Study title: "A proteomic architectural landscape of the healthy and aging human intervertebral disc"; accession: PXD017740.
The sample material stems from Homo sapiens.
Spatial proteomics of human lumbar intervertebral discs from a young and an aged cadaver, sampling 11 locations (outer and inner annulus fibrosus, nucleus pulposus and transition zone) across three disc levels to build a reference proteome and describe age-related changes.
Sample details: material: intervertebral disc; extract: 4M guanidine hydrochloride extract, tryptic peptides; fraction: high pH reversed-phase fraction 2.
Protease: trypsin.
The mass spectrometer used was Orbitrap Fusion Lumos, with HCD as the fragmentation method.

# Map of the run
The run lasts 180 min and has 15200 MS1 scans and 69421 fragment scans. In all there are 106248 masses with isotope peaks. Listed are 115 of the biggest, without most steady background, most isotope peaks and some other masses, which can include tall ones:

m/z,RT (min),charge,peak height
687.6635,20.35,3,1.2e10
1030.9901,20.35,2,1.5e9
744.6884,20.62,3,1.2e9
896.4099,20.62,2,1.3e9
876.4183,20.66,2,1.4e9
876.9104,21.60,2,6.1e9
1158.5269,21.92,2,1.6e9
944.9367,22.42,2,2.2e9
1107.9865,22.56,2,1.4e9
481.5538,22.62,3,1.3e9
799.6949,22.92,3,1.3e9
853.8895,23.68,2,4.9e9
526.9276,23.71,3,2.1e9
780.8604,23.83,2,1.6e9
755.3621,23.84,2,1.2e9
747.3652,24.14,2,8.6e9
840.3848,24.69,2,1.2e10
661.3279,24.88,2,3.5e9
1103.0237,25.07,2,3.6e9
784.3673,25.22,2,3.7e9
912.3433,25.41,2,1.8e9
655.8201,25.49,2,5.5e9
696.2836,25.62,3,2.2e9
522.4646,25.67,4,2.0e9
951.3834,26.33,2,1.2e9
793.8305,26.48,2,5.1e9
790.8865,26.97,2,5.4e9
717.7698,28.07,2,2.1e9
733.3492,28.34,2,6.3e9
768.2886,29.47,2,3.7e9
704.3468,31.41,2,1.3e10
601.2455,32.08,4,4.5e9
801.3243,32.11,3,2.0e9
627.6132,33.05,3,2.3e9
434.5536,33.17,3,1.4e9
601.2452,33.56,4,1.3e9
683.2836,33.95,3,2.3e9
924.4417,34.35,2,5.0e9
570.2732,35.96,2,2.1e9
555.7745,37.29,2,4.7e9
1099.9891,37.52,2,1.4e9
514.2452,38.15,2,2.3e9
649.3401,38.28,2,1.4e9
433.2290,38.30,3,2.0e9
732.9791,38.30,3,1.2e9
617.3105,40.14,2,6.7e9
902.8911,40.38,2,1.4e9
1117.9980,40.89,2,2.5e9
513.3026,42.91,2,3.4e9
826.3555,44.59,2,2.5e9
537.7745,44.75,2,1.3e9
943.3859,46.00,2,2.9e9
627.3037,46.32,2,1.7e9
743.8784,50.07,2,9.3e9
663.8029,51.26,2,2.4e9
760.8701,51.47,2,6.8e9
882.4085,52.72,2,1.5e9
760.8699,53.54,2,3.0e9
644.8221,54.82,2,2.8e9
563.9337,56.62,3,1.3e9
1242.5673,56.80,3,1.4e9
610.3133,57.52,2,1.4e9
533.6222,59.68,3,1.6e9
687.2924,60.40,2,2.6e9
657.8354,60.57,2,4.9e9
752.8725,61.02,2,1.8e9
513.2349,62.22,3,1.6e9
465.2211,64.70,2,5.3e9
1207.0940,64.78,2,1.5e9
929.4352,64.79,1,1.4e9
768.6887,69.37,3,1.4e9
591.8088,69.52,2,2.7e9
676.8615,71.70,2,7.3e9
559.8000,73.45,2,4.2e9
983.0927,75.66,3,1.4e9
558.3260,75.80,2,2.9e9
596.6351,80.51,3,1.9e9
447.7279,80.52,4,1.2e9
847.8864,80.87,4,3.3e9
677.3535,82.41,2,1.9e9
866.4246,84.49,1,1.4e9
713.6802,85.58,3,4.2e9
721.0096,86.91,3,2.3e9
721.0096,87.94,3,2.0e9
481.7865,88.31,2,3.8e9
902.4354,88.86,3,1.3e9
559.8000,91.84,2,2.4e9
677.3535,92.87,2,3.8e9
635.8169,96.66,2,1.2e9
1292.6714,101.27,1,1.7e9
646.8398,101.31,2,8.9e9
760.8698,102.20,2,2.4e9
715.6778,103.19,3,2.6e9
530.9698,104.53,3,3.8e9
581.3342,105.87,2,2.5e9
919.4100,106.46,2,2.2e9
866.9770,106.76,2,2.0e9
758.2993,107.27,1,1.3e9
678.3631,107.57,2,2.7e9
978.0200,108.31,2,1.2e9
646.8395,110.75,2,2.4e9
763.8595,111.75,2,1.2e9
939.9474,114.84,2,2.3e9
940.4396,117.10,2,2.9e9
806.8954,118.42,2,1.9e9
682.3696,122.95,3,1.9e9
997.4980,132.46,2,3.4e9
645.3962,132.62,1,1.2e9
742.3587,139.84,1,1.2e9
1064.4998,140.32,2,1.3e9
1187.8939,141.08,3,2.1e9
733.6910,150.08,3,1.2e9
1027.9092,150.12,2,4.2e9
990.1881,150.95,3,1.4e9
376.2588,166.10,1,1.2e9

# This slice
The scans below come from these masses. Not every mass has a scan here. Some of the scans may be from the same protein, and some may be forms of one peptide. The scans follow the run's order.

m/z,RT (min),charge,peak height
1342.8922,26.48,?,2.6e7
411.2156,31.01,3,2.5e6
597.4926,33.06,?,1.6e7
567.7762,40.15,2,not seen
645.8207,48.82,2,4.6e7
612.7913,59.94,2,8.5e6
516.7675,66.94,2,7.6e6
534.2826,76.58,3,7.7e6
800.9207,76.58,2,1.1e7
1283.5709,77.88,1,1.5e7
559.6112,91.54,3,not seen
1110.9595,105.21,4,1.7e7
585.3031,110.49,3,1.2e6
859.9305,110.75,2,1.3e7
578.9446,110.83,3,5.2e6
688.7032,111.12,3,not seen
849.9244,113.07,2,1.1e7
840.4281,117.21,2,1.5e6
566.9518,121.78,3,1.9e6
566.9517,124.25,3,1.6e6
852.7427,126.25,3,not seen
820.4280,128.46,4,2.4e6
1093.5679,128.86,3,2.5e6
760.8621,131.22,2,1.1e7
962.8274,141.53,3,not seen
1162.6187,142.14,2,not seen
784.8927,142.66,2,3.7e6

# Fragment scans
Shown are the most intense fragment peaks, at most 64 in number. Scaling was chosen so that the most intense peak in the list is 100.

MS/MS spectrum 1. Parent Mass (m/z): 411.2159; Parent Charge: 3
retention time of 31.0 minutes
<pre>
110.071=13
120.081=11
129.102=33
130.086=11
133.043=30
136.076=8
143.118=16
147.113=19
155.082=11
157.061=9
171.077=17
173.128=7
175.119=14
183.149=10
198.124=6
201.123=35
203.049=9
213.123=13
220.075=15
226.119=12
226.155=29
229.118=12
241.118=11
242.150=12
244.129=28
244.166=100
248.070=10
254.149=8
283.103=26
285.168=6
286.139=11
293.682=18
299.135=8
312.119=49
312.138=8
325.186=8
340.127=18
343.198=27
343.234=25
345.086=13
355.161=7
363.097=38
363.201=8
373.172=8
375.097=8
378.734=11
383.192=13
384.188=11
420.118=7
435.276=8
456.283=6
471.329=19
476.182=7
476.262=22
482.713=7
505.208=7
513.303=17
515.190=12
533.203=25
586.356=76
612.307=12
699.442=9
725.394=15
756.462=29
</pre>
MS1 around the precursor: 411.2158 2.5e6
Peaks accounted for: 129.102 is y1-18, 130.086 is y1-17, 133.043 is a1, 147.113 is y1, 201.123 is int(DL-28), 220.075 is a2, 226.155 is y2-18, 229.118 is int(DL), 244.129 is int(DK), 244.166 is y2, 248.070 is b2, 285.168 is y5-17^2, 286.139 is int(DLG), 293.682 is y5^2, 343.198 is int(DKV), 343.234 is y3, 345.086 is b3-18, 363.097 is b3, 373.172 is int(SDLG), 378.734 is y7^2, 435.276 is y8^2, 456.283 is int(LDKV), 471.329 is y4, 476.182 is b4, 505.208 is a5, 515.190 is b5-18, 533.203 is b5, 586.356 is y5, 699.442 is y6, 756.462 is y7
Hits:
1. C(cam)SDLGLDKVPK: 0.99
Source protein: Decorin (DCN, P07585)

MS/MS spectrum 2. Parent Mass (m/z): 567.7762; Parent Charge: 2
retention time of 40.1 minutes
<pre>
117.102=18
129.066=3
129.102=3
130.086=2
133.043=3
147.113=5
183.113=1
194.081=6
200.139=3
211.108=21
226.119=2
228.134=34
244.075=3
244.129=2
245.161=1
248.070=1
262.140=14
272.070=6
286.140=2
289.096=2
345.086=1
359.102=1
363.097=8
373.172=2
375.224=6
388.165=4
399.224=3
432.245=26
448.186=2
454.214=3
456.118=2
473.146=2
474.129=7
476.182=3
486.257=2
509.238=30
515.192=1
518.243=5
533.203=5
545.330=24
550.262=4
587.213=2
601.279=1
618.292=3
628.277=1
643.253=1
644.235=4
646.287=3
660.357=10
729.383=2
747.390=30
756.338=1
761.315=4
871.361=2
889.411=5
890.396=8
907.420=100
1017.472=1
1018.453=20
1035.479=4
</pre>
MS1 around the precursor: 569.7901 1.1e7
Peaks accounted for: 129.102 is y1-18, 130.086 is y1-17, 133.043 is Imm-C(cam), 147.113 is y1, 200.139 is a2, 211.108 is b2-17, 228.134 is b2, 244.129 is y2-18, 248.070 is int(C(cam)S), 262.140 is y2, 286.140 is int(DLG), 289.096 is int(QC(cam)), 345.086 is int(C(cam)SD-18), 363.097 is int(C(cam)SD), 373.172 is int(SDLG), 375.224 is y3, 388.165 is b3, 399.224 is int(DLGL), 432.245 is y4, 454.214 is y8^2, 476.182 is int(C(cam)SDL), 509.238 is y9-18^2, 518.243 is y9^2, 545.330 is y5, 660.357 is y6, 729.383 is y7-18, 747.390 is y7, 889.411 is y8-18, 890.396 is y8-17, 907.420 is y8, 1017.472 is y9-18, 1018.453 is y9-17, 1035.479 is y9
Hits:
1. VQC(cam)SDLGLDK: 0.99
Source protein: Decorin (DCN, P07585)

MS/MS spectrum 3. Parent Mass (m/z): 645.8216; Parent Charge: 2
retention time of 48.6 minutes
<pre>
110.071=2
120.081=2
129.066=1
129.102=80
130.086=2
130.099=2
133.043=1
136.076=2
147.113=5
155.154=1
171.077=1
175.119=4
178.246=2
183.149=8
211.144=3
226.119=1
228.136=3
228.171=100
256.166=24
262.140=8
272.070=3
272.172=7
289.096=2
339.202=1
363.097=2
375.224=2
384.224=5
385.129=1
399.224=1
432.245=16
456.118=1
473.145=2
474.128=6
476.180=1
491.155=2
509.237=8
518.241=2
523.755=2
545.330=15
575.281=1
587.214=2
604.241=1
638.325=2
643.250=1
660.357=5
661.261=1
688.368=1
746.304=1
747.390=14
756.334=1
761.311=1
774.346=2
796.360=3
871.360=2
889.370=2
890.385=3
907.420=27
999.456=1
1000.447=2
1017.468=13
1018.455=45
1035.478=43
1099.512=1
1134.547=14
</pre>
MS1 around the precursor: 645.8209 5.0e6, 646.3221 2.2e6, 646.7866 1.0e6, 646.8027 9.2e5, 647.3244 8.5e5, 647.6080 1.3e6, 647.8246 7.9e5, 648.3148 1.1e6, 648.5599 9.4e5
Against scan 2, this peptide measures about 156.09 Da heavier. Recurring here: that scan's y3, y4, y5, y6, y7, y8, y9 and y9^2. Moved by the same mass: scan 2's b2 to 384.224 (b3 here).
Peaks accounted for: 129.102 is a1, 130.086 is y1-17, 133.043 is Imm-C(cam), 147.113 is y1, 228.136 is int(VQ), 228.171 is a2, 256.166 is b2, 262.140 is y2, 289.096 is int(QC(cam)), 363.097 is int(C(cam)SD), 375.224 is y3, 384.224 is b3, 399.224 is int(DLGL), 432.245 is y4, 476.180 is int(C(cam)SDL), 491.155 is int(QC(cam)SD), 509.237 is y9-18^2, 518.241 is y9^2, 545.330 is y5, 660.357 is y6, 747.390 is y7, 890.385 is y8-17, 907.420 is y8, 1017.468 is y9-18, 1018.455 is y9-17, 1035.478 is y9, 1134.547 is y10
Hits:
1. (cam)-VVQC(cam)SDLGLDK: 0.80
Source protein: Decorin (DCN, P07585), if the peptide is right

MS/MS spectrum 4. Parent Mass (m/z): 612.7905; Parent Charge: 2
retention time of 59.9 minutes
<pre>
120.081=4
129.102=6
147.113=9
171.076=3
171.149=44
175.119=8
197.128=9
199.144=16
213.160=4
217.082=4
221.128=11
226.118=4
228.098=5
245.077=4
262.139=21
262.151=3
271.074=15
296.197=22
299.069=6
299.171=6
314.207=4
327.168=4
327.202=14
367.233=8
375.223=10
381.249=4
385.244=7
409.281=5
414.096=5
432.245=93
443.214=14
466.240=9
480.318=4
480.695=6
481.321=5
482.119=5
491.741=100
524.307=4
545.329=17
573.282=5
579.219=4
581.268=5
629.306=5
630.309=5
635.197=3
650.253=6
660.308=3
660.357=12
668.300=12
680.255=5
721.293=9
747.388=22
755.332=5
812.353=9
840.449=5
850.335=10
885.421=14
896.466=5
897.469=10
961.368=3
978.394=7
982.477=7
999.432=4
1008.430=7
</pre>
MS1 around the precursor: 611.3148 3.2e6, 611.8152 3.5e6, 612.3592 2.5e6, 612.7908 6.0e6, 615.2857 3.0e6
Against scan 2, this peptide measures about 90.03 Da heavier. Shared peaks include scan 2's y1, y2, y3, y4, y5, y6 and y7.
Peaks accounted for: 129.102 is y1-18, 147.113 is y1, 171.149 is a2, 199.144 is b2, 262.139 is y2, 327.202 is b3, 375.223 is y3, 432.245 is y4, 482.119 is int(QC(triox)SD), 545.329 is y5, 660.357 is y6, 680.255 is b6, 747.388 is y7, 1008.430 is y9-18
Hits:
1. VVQC(triox)SDLGLDK: 0.90
Source protein: Decorin (DCN, P07585)

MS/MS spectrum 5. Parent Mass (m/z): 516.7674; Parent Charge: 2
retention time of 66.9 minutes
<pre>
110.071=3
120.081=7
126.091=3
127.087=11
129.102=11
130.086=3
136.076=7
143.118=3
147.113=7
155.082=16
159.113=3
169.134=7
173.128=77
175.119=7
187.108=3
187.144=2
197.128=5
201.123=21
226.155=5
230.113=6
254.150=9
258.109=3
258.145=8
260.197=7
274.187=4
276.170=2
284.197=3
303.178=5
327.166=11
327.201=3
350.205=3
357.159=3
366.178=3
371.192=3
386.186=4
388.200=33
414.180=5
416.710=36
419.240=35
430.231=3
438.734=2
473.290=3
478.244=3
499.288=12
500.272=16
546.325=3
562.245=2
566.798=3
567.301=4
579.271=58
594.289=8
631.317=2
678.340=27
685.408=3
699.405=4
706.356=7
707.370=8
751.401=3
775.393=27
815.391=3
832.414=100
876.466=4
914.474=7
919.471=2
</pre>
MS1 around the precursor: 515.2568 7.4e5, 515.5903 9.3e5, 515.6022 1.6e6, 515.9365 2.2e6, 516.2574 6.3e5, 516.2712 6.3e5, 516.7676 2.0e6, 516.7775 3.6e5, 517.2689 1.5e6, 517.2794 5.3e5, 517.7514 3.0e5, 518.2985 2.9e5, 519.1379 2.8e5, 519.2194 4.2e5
Peaks accounted for: 120.081 is Imm-F, 127.087 is int(GP-28), 155.082 is int(GP), 169.134 is int(PV-28), 173.128 is a2, 175.119 is y1, 197.128 is int(PV), 201.123 is b2, 254.150 is int(GPV), 258.145 is b3, 357.159 is int(PVC(cam)), 388.200 is y6^2, 414.180 is int(GPVC(cam)), 416.710 is y7^2, 419.240 is y3, 562.245 is y4-17, 579.271 is y4, 678.340 is y5, 775.393 is y6, 815.391 is y7-17, 832.414 is y7
Hits:
1. SLGPVC(cam)PFR: 0.99
Source protein: Decorin (DCN, P07585)

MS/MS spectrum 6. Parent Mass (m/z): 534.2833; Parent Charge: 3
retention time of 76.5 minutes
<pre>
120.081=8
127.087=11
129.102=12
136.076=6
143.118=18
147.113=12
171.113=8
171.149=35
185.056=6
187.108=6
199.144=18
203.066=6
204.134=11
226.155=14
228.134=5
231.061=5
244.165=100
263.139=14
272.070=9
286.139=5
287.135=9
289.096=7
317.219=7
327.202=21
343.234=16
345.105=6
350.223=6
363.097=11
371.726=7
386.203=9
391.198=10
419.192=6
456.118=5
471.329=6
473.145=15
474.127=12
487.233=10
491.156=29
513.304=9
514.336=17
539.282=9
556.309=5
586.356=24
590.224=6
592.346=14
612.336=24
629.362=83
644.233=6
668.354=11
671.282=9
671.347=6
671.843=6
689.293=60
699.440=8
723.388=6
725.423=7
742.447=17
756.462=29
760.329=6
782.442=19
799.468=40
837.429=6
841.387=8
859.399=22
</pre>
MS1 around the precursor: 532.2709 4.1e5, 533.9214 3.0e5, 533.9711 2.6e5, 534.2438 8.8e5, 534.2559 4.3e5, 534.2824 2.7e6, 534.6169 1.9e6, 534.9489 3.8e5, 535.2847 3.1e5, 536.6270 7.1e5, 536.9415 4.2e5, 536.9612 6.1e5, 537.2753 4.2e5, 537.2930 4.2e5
Compared with scan 1, the neutral mass is about 369.20 Da heavier. The peaks in common include that scan's y1, y2 and y3.
Peaks accounted for: 129.102 is y1-18, 143.118 is int(LG-28), 147.113 is y1, 171.113 is int(LG), 171.149 is a2, 185.056 is int(SD-18), 199.144 is b2, 203.066 is int(SD), 226.155 is y2-18, 228.134 is int(VQ), 244.165 is y2, 286.139 is int(DLG), 287.135 is int(DK(carb)), 289.096 is int(QC(cam)), 327.202 is b3, 343.234 is y3, 363.097 is int(C(cam)SD), 371.726 is y6^2, 386.203 is int(DK(carb)V), 487.233 is b4, 491.156 is int(QC(cam)SD), 514.336 is y4, 612.336 is y5-17, 629.362 is y5, 671.282 is b6-18, 689.293 is b6, 725.423 is y6-17, 742.447 is y6, 782.442 is y7-17, 799.468 is y7, 841.387 is b8-18, 859.399 is b8
Hits:
1. VVQC(cam)SDLGLDK(carb)VPK: 0.90
Source protein: Decorin (DCN, P07585)

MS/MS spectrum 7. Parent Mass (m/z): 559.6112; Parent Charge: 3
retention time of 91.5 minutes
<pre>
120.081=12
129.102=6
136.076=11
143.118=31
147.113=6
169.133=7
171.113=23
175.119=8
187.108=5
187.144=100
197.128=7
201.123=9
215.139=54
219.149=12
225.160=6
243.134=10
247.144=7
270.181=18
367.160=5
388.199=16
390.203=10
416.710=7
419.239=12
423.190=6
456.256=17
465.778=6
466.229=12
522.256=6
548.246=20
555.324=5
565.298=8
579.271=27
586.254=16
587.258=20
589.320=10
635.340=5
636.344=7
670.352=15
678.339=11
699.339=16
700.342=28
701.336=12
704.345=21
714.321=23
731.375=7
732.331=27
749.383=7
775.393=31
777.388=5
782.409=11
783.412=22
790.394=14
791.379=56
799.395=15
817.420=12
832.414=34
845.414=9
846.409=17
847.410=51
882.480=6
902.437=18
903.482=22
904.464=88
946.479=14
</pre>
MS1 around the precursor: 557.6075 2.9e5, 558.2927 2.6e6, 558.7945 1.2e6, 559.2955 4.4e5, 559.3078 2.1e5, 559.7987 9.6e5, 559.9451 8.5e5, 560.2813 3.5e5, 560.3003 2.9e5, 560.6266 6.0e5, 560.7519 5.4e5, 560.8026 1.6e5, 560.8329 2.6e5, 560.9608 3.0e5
Relative to scan 5, the neutral mass is about 644.29 Da heavier. Shared peaks include scan 5's y1, y3, y4, y5, y6, y6^2, y7 and y7^2. Moved by the same mass: scan 5's b2 to 845.414 (b7 here), b3 to 902.437 (b8 here).
Peaks accounted for: 120.081 is Imm-F, 175.119 is y1, 388.199 is y6^2, 416.710 is y7^2, 419.239 is y3, 548.246 is b4, 565.298 is y10^2, 579.271 is y4, 678.339 is y5, 714.321 is b6-18, 732.331 is b6, 775.393 is y6, 817.420 is a7, 832.414 is y7, 845.414 is b7, 902.437 is b8
Hits:
1. RDFEPSLGPVC(cam)PFR: 0.99
Source protein: Decorin (DCN, P07585)

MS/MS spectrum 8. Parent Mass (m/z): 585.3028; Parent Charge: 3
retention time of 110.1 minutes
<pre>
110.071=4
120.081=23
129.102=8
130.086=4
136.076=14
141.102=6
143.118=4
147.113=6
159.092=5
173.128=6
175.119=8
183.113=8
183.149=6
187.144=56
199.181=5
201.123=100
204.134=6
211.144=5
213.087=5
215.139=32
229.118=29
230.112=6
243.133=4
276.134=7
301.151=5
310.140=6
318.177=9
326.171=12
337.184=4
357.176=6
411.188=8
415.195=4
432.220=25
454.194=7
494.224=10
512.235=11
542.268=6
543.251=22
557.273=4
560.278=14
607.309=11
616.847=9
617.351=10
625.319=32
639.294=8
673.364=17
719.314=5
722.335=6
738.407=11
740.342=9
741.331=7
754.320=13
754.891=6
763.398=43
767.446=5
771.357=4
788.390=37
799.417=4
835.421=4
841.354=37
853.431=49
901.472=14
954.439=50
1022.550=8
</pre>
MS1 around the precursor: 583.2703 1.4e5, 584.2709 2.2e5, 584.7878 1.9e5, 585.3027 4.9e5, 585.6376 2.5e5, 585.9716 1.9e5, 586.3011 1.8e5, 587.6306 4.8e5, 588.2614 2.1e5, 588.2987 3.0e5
Peaks accounted for: none
Hits: no confident match

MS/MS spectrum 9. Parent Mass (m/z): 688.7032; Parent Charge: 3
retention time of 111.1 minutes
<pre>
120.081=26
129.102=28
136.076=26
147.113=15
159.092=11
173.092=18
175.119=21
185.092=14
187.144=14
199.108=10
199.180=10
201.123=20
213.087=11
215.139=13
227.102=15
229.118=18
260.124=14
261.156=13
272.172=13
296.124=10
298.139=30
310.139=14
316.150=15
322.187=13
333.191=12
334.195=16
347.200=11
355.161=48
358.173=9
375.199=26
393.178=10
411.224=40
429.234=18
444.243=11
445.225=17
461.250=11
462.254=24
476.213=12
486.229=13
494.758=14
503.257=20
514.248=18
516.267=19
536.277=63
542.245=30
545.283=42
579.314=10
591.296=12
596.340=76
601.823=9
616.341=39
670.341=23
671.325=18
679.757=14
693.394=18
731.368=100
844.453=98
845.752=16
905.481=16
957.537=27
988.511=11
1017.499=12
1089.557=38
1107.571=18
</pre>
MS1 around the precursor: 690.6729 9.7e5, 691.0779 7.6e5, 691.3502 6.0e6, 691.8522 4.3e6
Peaks accounted for: 129.102 is y1-18, 147.113 is y1, 185.092 is int(PD-28), 187.144 is int(TL-28), 201.123 is int(DL-28), 213.087 is int(PD), 215.139 is int(TL), 229.118 is int(DL), 261.156 is y2, 310.139 is int(PPD), 347.200 is b6^2, 358.173 is y3-17, 375.199 is y3, 486.229 is y4-17, 494.758 is b9-18^2, 503.257 is y4, 545.283 is b10-18^2, 579.314 is b5-17, 596.340 is b5, 601.823 is b11-18^2, 616.341 is y5, 693.394 is b6, 731.368 is y6, 844.453 is y7, 905.481 is b8, 957.537 is y8, 988.511 is b9-18, 1089.557 is b10-18, 1107.571 is b10
Hits:
1. (carb)-VPKDLPPDTTLLDLQNNK: 0.70
Source protein: Decorin (DCN, P07585), if the peptide is right

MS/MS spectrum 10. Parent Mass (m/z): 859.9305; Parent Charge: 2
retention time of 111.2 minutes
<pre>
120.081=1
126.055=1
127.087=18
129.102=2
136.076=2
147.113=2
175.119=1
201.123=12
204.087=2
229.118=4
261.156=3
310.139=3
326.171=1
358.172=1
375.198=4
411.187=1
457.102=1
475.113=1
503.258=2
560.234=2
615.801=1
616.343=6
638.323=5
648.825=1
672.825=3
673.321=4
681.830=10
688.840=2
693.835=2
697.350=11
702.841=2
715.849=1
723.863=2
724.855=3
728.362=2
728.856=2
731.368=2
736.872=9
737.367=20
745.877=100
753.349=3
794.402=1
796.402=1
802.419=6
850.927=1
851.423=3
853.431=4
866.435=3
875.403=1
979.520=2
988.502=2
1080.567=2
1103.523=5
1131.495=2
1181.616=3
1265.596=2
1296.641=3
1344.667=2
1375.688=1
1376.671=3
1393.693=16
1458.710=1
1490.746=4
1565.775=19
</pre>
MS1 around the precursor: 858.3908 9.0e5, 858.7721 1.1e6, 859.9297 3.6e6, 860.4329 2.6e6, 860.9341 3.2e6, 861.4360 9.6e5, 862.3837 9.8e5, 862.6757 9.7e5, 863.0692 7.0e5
Peaks accounted for: none
Hits: none found

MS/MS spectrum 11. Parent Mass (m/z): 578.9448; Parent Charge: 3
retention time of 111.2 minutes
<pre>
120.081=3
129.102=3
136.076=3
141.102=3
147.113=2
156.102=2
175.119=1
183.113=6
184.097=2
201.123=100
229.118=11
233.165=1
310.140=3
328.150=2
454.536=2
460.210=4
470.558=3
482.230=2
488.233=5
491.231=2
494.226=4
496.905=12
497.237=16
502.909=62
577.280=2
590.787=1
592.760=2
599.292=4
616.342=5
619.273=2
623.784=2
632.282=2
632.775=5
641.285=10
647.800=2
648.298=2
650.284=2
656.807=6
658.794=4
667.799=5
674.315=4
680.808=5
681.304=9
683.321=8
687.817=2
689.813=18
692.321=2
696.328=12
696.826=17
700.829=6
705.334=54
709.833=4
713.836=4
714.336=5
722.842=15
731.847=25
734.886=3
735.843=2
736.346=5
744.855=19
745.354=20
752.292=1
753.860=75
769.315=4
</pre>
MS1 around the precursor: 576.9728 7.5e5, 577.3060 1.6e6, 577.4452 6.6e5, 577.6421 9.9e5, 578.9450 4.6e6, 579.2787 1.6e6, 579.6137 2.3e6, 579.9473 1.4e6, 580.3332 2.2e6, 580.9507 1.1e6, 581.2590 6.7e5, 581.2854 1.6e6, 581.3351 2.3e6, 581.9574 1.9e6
Peaks accounted for: 129.102 is y1-18, 147.113 is y1, 201.123 is a2, 229.118 is b2, 310.140 is int(PPD), 470.558 is y12^3, 502.909 is y13^3, 599.292 is y10^2, 616.342 is y5, 647.800 is y11-18^2, 648.298 is y11-17^2, 656.807 is y11^2, 696.328 is y12-18^2, 696.826 is y12-17^2, 705.334 is y12^2, 744.855 is y13-18^2, 745.354 is y13-17^2, 752.292 is y6-17, 753.860 is y13^2, 769.315 is y6
Hits:
1. DLPPDTTLLDLQNNK plus a calcium ion in place of two protons (+37.947 Da), site not determined: 0.90
Source protein: Decorin (DCN, P07585)

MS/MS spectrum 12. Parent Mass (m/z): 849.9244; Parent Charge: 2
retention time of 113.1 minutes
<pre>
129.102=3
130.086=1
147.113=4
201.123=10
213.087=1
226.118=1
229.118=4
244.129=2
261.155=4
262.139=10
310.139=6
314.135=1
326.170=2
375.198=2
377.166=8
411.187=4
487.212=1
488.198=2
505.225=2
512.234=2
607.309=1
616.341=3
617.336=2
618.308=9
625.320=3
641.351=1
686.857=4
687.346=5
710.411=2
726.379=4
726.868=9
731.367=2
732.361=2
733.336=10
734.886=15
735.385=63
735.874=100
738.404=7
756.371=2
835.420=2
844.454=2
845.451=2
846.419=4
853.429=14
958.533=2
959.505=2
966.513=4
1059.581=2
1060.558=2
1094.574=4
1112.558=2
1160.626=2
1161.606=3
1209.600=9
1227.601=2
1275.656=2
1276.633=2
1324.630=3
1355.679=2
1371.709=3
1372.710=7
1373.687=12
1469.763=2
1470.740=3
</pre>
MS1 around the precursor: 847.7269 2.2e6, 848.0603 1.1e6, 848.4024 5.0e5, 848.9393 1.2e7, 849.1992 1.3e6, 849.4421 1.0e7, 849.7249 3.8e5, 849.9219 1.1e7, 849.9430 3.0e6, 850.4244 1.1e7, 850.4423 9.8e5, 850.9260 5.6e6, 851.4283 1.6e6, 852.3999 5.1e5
Against scan 11, this peptide measures about 35.98 Da lighter. Shared peaks include scan 11's b2 and y1. Moved by the same mass, divided by the ion's charge: that scan's y6 to 733.336, y12^2 to 687.346, y13^2 to 735.874.
Peaks accounted for: 129.102 is y1-18, 130.086 is y1-17, 147.113 is y1, 201.123 is a2, 213.087 is int(PD), 229.118 is b2, 244.129 is y2-18, 262.139 is y2, 310.139 is int(PPD), 314.135 is int(PDT), 326.170 is b3, 377.166 is y3, 411.187 is int(PPDT), 487.212 is y4-18, 488.198 is y4-17, 505.225 is y4, 512.234 is int(PPDTT), 618.308 is y5, 625.320 is int(PPDTTL), 641.351 is int(PDTTLL), 687.346 is y12^2, 726.868 is y13-18^2, 733.336 is y6, 735.874 is y13^2, 835.420 is b8-18, 846.419 is y7, 853.429 is b8, 959.505 is y8, 966.513 is b9, 1060.558 is y9, 1161.606 is y10, 1276.633 is y11, 1355.679 is y12-18, 1373.687 is y12, 1470.740 is y13
Hits:
1. DLPPDTTLLDLQN(deam)N(deam)K: 0.99
Source protein: Decorin (DCN, P07585)

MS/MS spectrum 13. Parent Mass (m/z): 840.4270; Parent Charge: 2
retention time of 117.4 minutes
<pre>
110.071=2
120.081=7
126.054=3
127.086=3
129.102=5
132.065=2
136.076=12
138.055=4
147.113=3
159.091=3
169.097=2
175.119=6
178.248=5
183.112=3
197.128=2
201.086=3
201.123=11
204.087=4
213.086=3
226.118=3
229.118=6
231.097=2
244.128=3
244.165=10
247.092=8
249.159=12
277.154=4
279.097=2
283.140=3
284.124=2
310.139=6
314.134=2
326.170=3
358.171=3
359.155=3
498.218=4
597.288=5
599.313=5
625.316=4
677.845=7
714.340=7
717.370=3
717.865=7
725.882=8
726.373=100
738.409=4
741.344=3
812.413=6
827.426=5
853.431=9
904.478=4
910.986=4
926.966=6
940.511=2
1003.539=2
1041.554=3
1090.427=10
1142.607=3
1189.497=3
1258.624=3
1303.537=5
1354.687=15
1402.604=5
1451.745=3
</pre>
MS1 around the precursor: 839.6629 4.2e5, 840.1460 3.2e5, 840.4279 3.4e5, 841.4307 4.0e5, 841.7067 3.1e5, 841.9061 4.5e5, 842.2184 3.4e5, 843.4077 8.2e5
Compared with scan 12, the neutral mass is about 18.99 Da lighter. Shared peaks include scan 12's b2, b3, b8 and y1. Shifted by that mass: that scan's y3 to 358.171, y5 to 599.313, y6 to 714.340, y7 to 827.426, y8 to 940.511.
Peaks accounted for: 129.102 is y1-18, 147.113 is y1, 201.123 is a2, 213.086 is int(PD), 226.118 is y2-18, 229.118 is b2, 244.128 is y2, 310.139 is int(PPD), 314.134 is int(PDT), 326.170 is b3, 358.171 is y3, 599.313 is y5, 625.316 is int(PPDTTL), 677.845 is y12^2, 714.340 is y6, 717.370 is y13-18^2, 717.865 is y13-17^2, 726.373 is y13^2, 827.426 is y7, 853.431 is b8, 940.511 is y8, 1041.554 is y9, 1142.607 is y10, 1354.687 is y12, 1451.745 is y13
Hits:
1. DLPPDTTLLDLQNN(-nh3)K: 0.65
2. DLPPDTTLLDLQN(-nh3)NK: 0.10
The fragments leave the site open.
Source protein: Decorin (DCN, P07585), if the peptide is right

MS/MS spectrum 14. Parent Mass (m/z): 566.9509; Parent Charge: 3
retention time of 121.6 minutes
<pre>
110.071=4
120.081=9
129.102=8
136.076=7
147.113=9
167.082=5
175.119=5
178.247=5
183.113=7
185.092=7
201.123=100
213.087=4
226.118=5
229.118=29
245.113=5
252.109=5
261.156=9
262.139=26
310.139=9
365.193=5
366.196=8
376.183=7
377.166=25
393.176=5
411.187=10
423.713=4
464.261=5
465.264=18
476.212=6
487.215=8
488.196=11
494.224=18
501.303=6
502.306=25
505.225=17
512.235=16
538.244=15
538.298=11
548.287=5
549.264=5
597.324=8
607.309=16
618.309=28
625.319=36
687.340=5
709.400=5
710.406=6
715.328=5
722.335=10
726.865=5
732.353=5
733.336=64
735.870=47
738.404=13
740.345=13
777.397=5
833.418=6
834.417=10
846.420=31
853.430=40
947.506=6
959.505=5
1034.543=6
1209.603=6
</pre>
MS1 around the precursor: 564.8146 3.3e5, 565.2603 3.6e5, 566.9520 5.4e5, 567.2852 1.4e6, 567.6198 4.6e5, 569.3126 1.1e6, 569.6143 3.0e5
Same neutral mass as scan 12, in a different charge state, but 9 min later. Shared peaks include scan 12's y3, y4, y5, y6, y7, y8, y12^2 and y13^2.
Peaks accounted for: 129.102 is y1-18, 147.113 is y1, 185.092 is int(PD-28), 201.123 is a2, 213.087 is int(PD), 229.118 is b2, 245.113 is y2-17, 262.139 is y2, 310.139 is int(PPD), 377.166 is y3, 411.187 is int(PPDT), 423.713 is y7^2, 487.215 is y4-18, 488.196 is y4-17, 505.225 is y4, 512.235 is int(PPDTT), 618.309 is y5, 625.319 is int(PPDTTL), 687.340 is y12^2, 715.328 is y6-18, 722.335 is b7-18, 726.865 is y13-18^2, 733.336 is y6, 735.870 is y13^2, 740.345 is b7, 846.420 is y7, 853.430 is b8, 959.505 is y8
Hits:
1. DLPPDTTLLDLQN(deam)N(deam)K: 0.90
2. DLPPDTTLLDLQ(deam)NN(deam)K: 0.05
The fragments leave the site open.
Source protein: Decorin (DCN, P07585)

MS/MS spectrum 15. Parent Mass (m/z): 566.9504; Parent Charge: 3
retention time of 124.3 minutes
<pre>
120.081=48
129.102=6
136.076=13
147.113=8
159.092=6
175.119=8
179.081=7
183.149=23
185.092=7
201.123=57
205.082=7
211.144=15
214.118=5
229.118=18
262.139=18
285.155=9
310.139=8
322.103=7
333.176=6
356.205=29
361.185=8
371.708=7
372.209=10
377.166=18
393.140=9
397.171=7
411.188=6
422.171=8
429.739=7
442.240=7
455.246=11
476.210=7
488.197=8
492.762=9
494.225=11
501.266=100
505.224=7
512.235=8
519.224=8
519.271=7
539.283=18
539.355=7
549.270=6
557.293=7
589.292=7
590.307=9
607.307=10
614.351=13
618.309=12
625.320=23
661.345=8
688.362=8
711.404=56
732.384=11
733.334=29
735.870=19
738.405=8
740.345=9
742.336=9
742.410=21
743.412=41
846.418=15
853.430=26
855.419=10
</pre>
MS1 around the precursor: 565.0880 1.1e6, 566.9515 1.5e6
Same precursor as scan 14, but 3 min later. Recurring here: that scan's y1, y2, y3, y4, y5, y6, y7 and y13^2.
Peaks accounted for: 129.102 is y1-18, 147.113 is y1, 201.123 is a2, 229.118 is b2, 262.139 is y2, 310.139 is int(PPD), 377.166 is y3, 411.188 is int(PPDT), 488.197 is y4-17, 505.224 is y4, 512.235 is int(PPDTT), 618.309 is y5, 625.320 is int(PPDTTL), 733.334 is y6, 735.870 is y13^2, 740.345 is b7, 846.418 is y7, 853.430 is b8
Hits:
1. DLPPDTTLLDLQN(deam)N(deam)K: 0.99
Source protein: Decorin (DCN, P07585)

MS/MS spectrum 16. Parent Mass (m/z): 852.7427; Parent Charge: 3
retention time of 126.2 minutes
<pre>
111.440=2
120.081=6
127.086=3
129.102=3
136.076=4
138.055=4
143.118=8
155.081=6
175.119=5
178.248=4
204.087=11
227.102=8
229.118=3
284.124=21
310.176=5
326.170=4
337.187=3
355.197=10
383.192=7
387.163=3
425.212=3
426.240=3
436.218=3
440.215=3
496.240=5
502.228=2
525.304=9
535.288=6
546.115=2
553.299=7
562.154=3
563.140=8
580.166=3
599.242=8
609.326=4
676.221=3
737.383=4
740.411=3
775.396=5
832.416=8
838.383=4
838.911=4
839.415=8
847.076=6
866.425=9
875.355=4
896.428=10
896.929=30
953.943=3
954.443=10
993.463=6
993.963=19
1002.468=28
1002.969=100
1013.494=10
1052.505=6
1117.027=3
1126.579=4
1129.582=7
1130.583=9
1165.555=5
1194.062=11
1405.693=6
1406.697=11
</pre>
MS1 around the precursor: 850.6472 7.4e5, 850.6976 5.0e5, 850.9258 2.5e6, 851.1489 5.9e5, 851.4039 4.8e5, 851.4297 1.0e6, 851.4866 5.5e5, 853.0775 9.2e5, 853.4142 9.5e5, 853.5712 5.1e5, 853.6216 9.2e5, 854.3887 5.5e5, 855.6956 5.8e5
Relative to scan 7, the neutral mass is about 879.39 Da heavier. Recurring here: that scan's y1, y6 and y7.
Peaks accounted for: 120.081 is Imm-F, 143.118 is a2, 175.119 is y1, 284.124 is int(GPE), 326.170 is int(PEV), 355.197 is int(PSLG), 383.192 is int(GPEV), 387.163 is int(DDR), 436.218 is b5-18, 525.304 is a6, 535.288 is b6-18, 553.299 is b6, 599.242 is int(PDDRD), 775.396 is y6, 832.416 is y7, 838.911 is y14^2, 839.415 is y14^2 iso1, 847.076 is p-17^3, 896.428 is y15^2, 953.943 is y16^2, 993.463 is y17-18^2, 993.963 is y17-17^2, 1002.468 is y17^2, 1129.582 is y10, 1130.583 is y10 iso1, 1405.693 is y12
Hits:
1. GIGPEVPDDRDFEPSLGPVC(cam)PFR: 0.90
Source protein: Decorin (DCN, P07585)

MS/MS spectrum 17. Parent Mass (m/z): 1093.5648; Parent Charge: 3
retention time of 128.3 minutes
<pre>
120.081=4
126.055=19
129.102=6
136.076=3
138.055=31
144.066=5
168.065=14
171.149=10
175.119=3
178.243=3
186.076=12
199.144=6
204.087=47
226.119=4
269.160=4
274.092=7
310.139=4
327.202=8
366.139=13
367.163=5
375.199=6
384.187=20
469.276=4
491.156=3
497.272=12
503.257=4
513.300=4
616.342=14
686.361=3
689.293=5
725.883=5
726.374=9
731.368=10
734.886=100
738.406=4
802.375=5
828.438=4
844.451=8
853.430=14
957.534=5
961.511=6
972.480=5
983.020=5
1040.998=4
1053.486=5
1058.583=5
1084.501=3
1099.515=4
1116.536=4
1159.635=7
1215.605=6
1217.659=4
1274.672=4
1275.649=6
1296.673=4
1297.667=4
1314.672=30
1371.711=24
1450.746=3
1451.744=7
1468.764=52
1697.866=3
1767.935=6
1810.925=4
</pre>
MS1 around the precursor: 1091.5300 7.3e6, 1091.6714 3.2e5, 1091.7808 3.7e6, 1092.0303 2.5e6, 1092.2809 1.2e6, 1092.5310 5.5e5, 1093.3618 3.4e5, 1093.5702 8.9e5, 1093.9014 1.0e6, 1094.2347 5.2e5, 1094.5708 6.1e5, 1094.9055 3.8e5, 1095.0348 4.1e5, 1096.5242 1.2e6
Peaks accounted for: none
Hits: none found

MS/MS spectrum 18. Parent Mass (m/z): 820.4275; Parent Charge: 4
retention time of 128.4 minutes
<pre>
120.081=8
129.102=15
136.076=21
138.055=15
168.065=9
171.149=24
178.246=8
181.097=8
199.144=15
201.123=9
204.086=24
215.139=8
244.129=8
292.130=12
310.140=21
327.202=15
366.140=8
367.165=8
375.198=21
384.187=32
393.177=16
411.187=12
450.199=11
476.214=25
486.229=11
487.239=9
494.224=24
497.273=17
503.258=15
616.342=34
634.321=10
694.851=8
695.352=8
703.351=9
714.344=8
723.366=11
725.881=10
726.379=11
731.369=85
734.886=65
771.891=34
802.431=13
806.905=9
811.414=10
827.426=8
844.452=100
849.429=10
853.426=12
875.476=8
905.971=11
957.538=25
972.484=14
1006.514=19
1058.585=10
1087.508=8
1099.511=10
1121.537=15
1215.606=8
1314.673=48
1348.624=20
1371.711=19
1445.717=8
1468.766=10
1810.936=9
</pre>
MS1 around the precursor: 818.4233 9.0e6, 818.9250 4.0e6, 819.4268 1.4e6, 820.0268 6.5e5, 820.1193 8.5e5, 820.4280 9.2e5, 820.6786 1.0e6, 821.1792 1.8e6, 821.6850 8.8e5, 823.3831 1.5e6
Peaks accounted for: 129.102 is y1-18, 171.149 is a2, 199.144 is b2, 215.139 is int(TL), 244.129 is y2-17, 310.140 is int(PPD), 327.202 is b3, 375.198 is y3, 384.187 is int(PK(carb)D), 411.187 is int(PPDT), 486.229 is y4-17, 497.273 is int(PK(carb)DL), 503.258 is y4, 616.342 is y5, 714.344 is y6-17, 725.881 is y13-18^2, 726.379 is y13-17^2, 731.369 is y6, 734.886 is y13^2, 827.426 is y7-17, 844.452 is y7, 849.429 is b15^2, 905.971 is b16^2, 957.538 is y8, 972.484 is b9, 1058.585 is y9, 1087.508 is b10, 1215.606 is b11, 1314.673 is b12, 1371.711 is y12, 1468.766 is y13, 1810.936 is b16
Hits:
1. VVQC(cam)SDLGLDKVPK(carb)DLPPDTTLLDLQNNK: 0.85
Source protein: Decorin (DCN, P07585)

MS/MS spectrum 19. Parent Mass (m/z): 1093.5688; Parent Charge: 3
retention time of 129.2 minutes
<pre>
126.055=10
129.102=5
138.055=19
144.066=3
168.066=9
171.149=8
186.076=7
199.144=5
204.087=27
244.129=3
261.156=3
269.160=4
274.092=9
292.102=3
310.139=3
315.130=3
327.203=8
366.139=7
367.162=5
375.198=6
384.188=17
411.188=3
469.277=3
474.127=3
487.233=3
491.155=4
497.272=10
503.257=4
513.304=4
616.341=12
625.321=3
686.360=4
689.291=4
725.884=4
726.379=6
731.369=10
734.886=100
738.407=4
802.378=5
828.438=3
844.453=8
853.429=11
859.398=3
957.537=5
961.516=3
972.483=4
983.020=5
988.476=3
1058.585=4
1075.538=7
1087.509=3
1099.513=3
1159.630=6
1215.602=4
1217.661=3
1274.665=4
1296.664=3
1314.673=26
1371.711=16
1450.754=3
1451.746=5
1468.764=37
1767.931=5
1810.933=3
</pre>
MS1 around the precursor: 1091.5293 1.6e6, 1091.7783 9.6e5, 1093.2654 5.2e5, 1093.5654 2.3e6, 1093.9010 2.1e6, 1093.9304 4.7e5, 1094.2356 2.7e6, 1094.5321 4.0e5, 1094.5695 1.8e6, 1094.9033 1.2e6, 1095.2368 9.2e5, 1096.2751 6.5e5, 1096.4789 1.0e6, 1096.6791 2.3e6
Peaks accounted for: none
Hits: not identified

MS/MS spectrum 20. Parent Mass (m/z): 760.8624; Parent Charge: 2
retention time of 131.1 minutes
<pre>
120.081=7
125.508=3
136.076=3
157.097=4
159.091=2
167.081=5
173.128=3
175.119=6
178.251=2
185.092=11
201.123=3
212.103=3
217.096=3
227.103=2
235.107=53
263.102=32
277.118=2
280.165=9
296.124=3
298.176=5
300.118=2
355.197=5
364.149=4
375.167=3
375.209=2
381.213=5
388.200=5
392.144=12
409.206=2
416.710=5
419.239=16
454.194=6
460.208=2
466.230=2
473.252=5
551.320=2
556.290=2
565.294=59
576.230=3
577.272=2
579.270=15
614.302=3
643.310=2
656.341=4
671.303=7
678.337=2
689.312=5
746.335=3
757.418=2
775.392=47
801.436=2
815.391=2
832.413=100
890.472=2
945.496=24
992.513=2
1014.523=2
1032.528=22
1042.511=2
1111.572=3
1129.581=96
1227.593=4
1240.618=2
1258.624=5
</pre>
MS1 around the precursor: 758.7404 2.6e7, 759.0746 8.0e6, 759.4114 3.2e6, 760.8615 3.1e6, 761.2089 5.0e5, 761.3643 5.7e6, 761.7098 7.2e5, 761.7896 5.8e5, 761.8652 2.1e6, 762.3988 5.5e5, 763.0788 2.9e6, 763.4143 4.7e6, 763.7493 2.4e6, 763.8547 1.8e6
Relative to scan 7, the neutral mass is about 156.10 Da lighter. The peaks in common include that scan's y3, y4, y5, y6, y6^2, y7, y7^2 and y10^2. Moved by the same mass: that scan's b4 to 392.144 (b3 here), b6 to 576.230 (b5 here), b7 to 689.312 (b6 here), b8 to 746.335 (b7 here).
Peaks accounted for: 120.081 is Imm-F, 157.097 is int(PS-28), 167.081 is int(PS-18), 173.128 is int(SL-28), 175.119 is y1, 185.092 is int(PS), 201.123 is int(SL), 227.103 is int(EP), 235.107 is a2, 263.102 is b2, 277.118 is int(FE), 280.165 is int(PSL-18), 298.176 is int(PSL), 355.197 is int(PSLG), 364.149 is a3, 388.200 is y6^2, 392.144 is b3, 416.710 is y7^2, 419.239 is y3, 473.252 is y8^2, 551.320 is int(PSLGPV), 556.290 is y10-18^2, 565.294 is y10^2, 576.230 is b5, 579.270 is y4, 671.303 is b6-18, 678.337 is y5, 689.312 is b6, 746.335 is b7, 775.392 is y6, 815.391 is y7-17, 832.413 is y7, 945.496 is y8, 1014.523 is y9-18, 1032.528 is y9, 1111.572 is y10-18, 1129.581 is y10, 1240.618 is y11-18, 1258.624 is y11
Hits:
1. DFEPSLGPVC(cam)PFR: 0.99
Source protein: Decorin (DCN, P07585)

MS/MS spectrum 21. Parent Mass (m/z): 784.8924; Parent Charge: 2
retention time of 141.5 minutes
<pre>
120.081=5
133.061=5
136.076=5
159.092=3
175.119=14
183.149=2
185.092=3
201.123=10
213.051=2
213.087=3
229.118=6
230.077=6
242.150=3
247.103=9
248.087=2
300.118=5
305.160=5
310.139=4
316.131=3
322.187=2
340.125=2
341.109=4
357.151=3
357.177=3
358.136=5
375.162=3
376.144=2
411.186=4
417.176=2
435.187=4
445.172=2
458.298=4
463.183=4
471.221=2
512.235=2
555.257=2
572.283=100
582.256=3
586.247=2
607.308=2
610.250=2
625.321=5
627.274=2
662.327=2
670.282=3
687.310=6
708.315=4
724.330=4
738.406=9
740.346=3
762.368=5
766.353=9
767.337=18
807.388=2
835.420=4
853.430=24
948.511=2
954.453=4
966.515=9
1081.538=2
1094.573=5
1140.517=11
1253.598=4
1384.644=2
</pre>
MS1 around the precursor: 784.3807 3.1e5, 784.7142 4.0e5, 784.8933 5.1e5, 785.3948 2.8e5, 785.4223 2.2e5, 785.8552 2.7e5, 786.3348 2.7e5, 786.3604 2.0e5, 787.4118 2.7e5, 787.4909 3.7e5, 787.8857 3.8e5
Against scan 15, this peptide measures about 130.06 Da lighter. The peaks in common include scan 15's b2, b7 and b8. Shifted by that mass: scan 15's y3 to 247.103 (y2 here), y4 to 375.162 (y3 here).
Peaks accounted for: 133.061 is y1, 201.123 is a2, 229.118 is b2, 230.077 is y2-17, 247.103 is y2, 310.139 is int(PPD), 357.151 is y3-18, 357.177 is int(DLQ), 358.136 is y3-17, 375.162 is y3, 411.186 is int(PPDT), 471.221 is y4-17, 512.235 is int(PPDTT), 586.247 is y5-17, 625.321 is int(PPDTTL), 740.346 is b7, 835.420 is b8-18, 853.430 is b8, 948.511 is b9-18, 966.515 is b9, 1081.538 is b10
Hits:
1. DLPPDTTLLDLQNN: 0.99
Source protein: Decorin (DCN, P07585)

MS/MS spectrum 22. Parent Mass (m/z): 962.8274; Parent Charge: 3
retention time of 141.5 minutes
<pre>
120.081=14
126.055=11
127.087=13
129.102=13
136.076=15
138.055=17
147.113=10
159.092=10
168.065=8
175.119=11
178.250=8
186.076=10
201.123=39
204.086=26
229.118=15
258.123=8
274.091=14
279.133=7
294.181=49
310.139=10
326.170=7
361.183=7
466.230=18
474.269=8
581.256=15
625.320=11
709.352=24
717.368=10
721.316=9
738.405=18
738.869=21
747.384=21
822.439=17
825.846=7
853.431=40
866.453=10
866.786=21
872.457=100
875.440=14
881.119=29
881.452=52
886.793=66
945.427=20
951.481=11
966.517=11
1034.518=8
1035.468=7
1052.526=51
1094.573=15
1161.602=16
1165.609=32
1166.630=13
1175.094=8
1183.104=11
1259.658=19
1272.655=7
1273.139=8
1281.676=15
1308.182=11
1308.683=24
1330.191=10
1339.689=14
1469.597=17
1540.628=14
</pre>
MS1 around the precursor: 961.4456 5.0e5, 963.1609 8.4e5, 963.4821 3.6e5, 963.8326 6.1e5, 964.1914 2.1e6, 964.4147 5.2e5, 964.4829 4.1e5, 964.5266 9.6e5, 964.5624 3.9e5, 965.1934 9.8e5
Peaks accounted for: none
Hits: unidentified

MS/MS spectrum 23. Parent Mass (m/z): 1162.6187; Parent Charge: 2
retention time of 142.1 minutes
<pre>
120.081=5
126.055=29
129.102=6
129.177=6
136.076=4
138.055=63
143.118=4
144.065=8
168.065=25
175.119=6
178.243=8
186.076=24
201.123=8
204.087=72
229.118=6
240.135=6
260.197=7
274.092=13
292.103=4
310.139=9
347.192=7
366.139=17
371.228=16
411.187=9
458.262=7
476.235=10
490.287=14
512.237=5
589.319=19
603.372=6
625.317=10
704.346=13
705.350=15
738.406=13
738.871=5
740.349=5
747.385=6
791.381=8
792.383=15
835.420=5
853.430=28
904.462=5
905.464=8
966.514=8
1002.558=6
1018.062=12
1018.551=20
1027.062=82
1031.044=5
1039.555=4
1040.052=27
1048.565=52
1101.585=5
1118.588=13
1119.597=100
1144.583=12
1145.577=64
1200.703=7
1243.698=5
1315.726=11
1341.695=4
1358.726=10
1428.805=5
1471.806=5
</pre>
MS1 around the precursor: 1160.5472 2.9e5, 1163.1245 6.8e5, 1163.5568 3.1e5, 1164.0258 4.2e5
Peaks accounted for: 129.102 is y1-18, 201.123 is a2, 229.118 is b2, 260.197 is y2, 310.139 is int(PPD), 371.228 is y3-18, 411.187 is int(PPDT), 490.287 is y4, 512.237 is int(PPDTT), 603.372 is y5, 625.317 is int(PPDTTL), 740.349 is b7, 835.420 is b8-18, 853.430 is b8, 966.514 is b9, 1002.558 is y8, 1039.555 is y18-18^2, 1040.052 is y18-17^2, 1048.565 is y18^2, 1243.698 is y10, 1341.695 is y11-17, 1358.726 is y11, 1471.806 is y12
Hits:
1. DLPPDTTLLDLQNNK(carb)ITEIK: 0.35
Source protein: Decorin (DCN, P07585), if the peptide is right

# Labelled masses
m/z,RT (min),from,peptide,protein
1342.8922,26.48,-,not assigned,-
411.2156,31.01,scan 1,C(cam)SDLGLDKVPK,DCN
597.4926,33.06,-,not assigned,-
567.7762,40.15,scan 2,VQC(cam)SDLGLDK,DCN
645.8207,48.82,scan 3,(cam)-VVQC(cam)SDLGLDK (uncertain),"DCN, if the peptide is right"
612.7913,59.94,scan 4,VVQC(triox)SDLGLDK,DCN
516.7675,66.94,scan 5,SLGPVC(cam)PFR,DCN
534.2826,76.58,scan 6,VVQC(cam)SDLGLDK(carb)VPK,DCN
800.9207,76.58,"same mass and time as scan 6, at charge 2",VVQC(cam)SDLGLDK(carb)VPK,DCN
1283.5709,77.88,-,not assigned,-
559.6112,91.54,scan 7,RDFEPSLGPVC(cam)PFR,DCN
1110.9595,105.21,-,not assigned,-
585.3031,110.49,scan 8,not assigned,-
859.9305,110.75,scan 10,not assigned,-
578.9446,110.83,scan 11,"DLPPDTTLLDLQNNK and a calcium ion in place of two protons (+37.947 Da), position not fixed by the fragments",DCN
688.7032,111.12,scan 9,(carb)-VPKDLPPDTTLLDLQNNK (uncertain),"DCN, if the peptide is right"
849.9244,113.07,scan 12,DLPPDTTLLDLQN(deam)N(deam)K,DCN
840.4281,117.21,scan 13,DLPPDTTLLDLQNN(-nh3)K (uncertain),"DCN, if the peptide is right"
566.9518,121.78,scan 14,DLPPDTTLLDLQN(deam)N(deam)K (site uncertain),DCN
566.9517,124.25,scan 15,DLPPDTTLLDLQN(deam)N(deam)K,DCN
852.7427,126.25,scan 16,GIGPEVPDDRDFEPSLGPVC(cam)PFR,DCN
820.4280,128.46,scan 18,VVQC(cam)SDLGLDKVPK(carb)DLPPDTTLLDLQNNK,DCN
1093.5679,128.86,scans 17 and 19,not assigned,-
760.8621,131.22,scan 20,DFEPSLGPVC(cam)PFR,DCN
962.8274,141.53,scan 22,not assigned,-
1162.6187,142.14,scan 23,DLPPDTTLLDLQNNK(carb)ITEIK (only a guess),"DCN, if the peptide is right"
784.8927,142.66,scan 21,DLPPDTTLLDLQNN,DCN

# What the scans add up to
- Scans 1, 2, 4, 5, 6, 7, 11, 12, 14, 15, 16, 18, 20 and 21: 11 peptides of Decorin (DCN, P07585). These scans cover residues 35-57 and 64-92 of its 359 residues. Scans 3, 9, 13 and 23 may belong here too.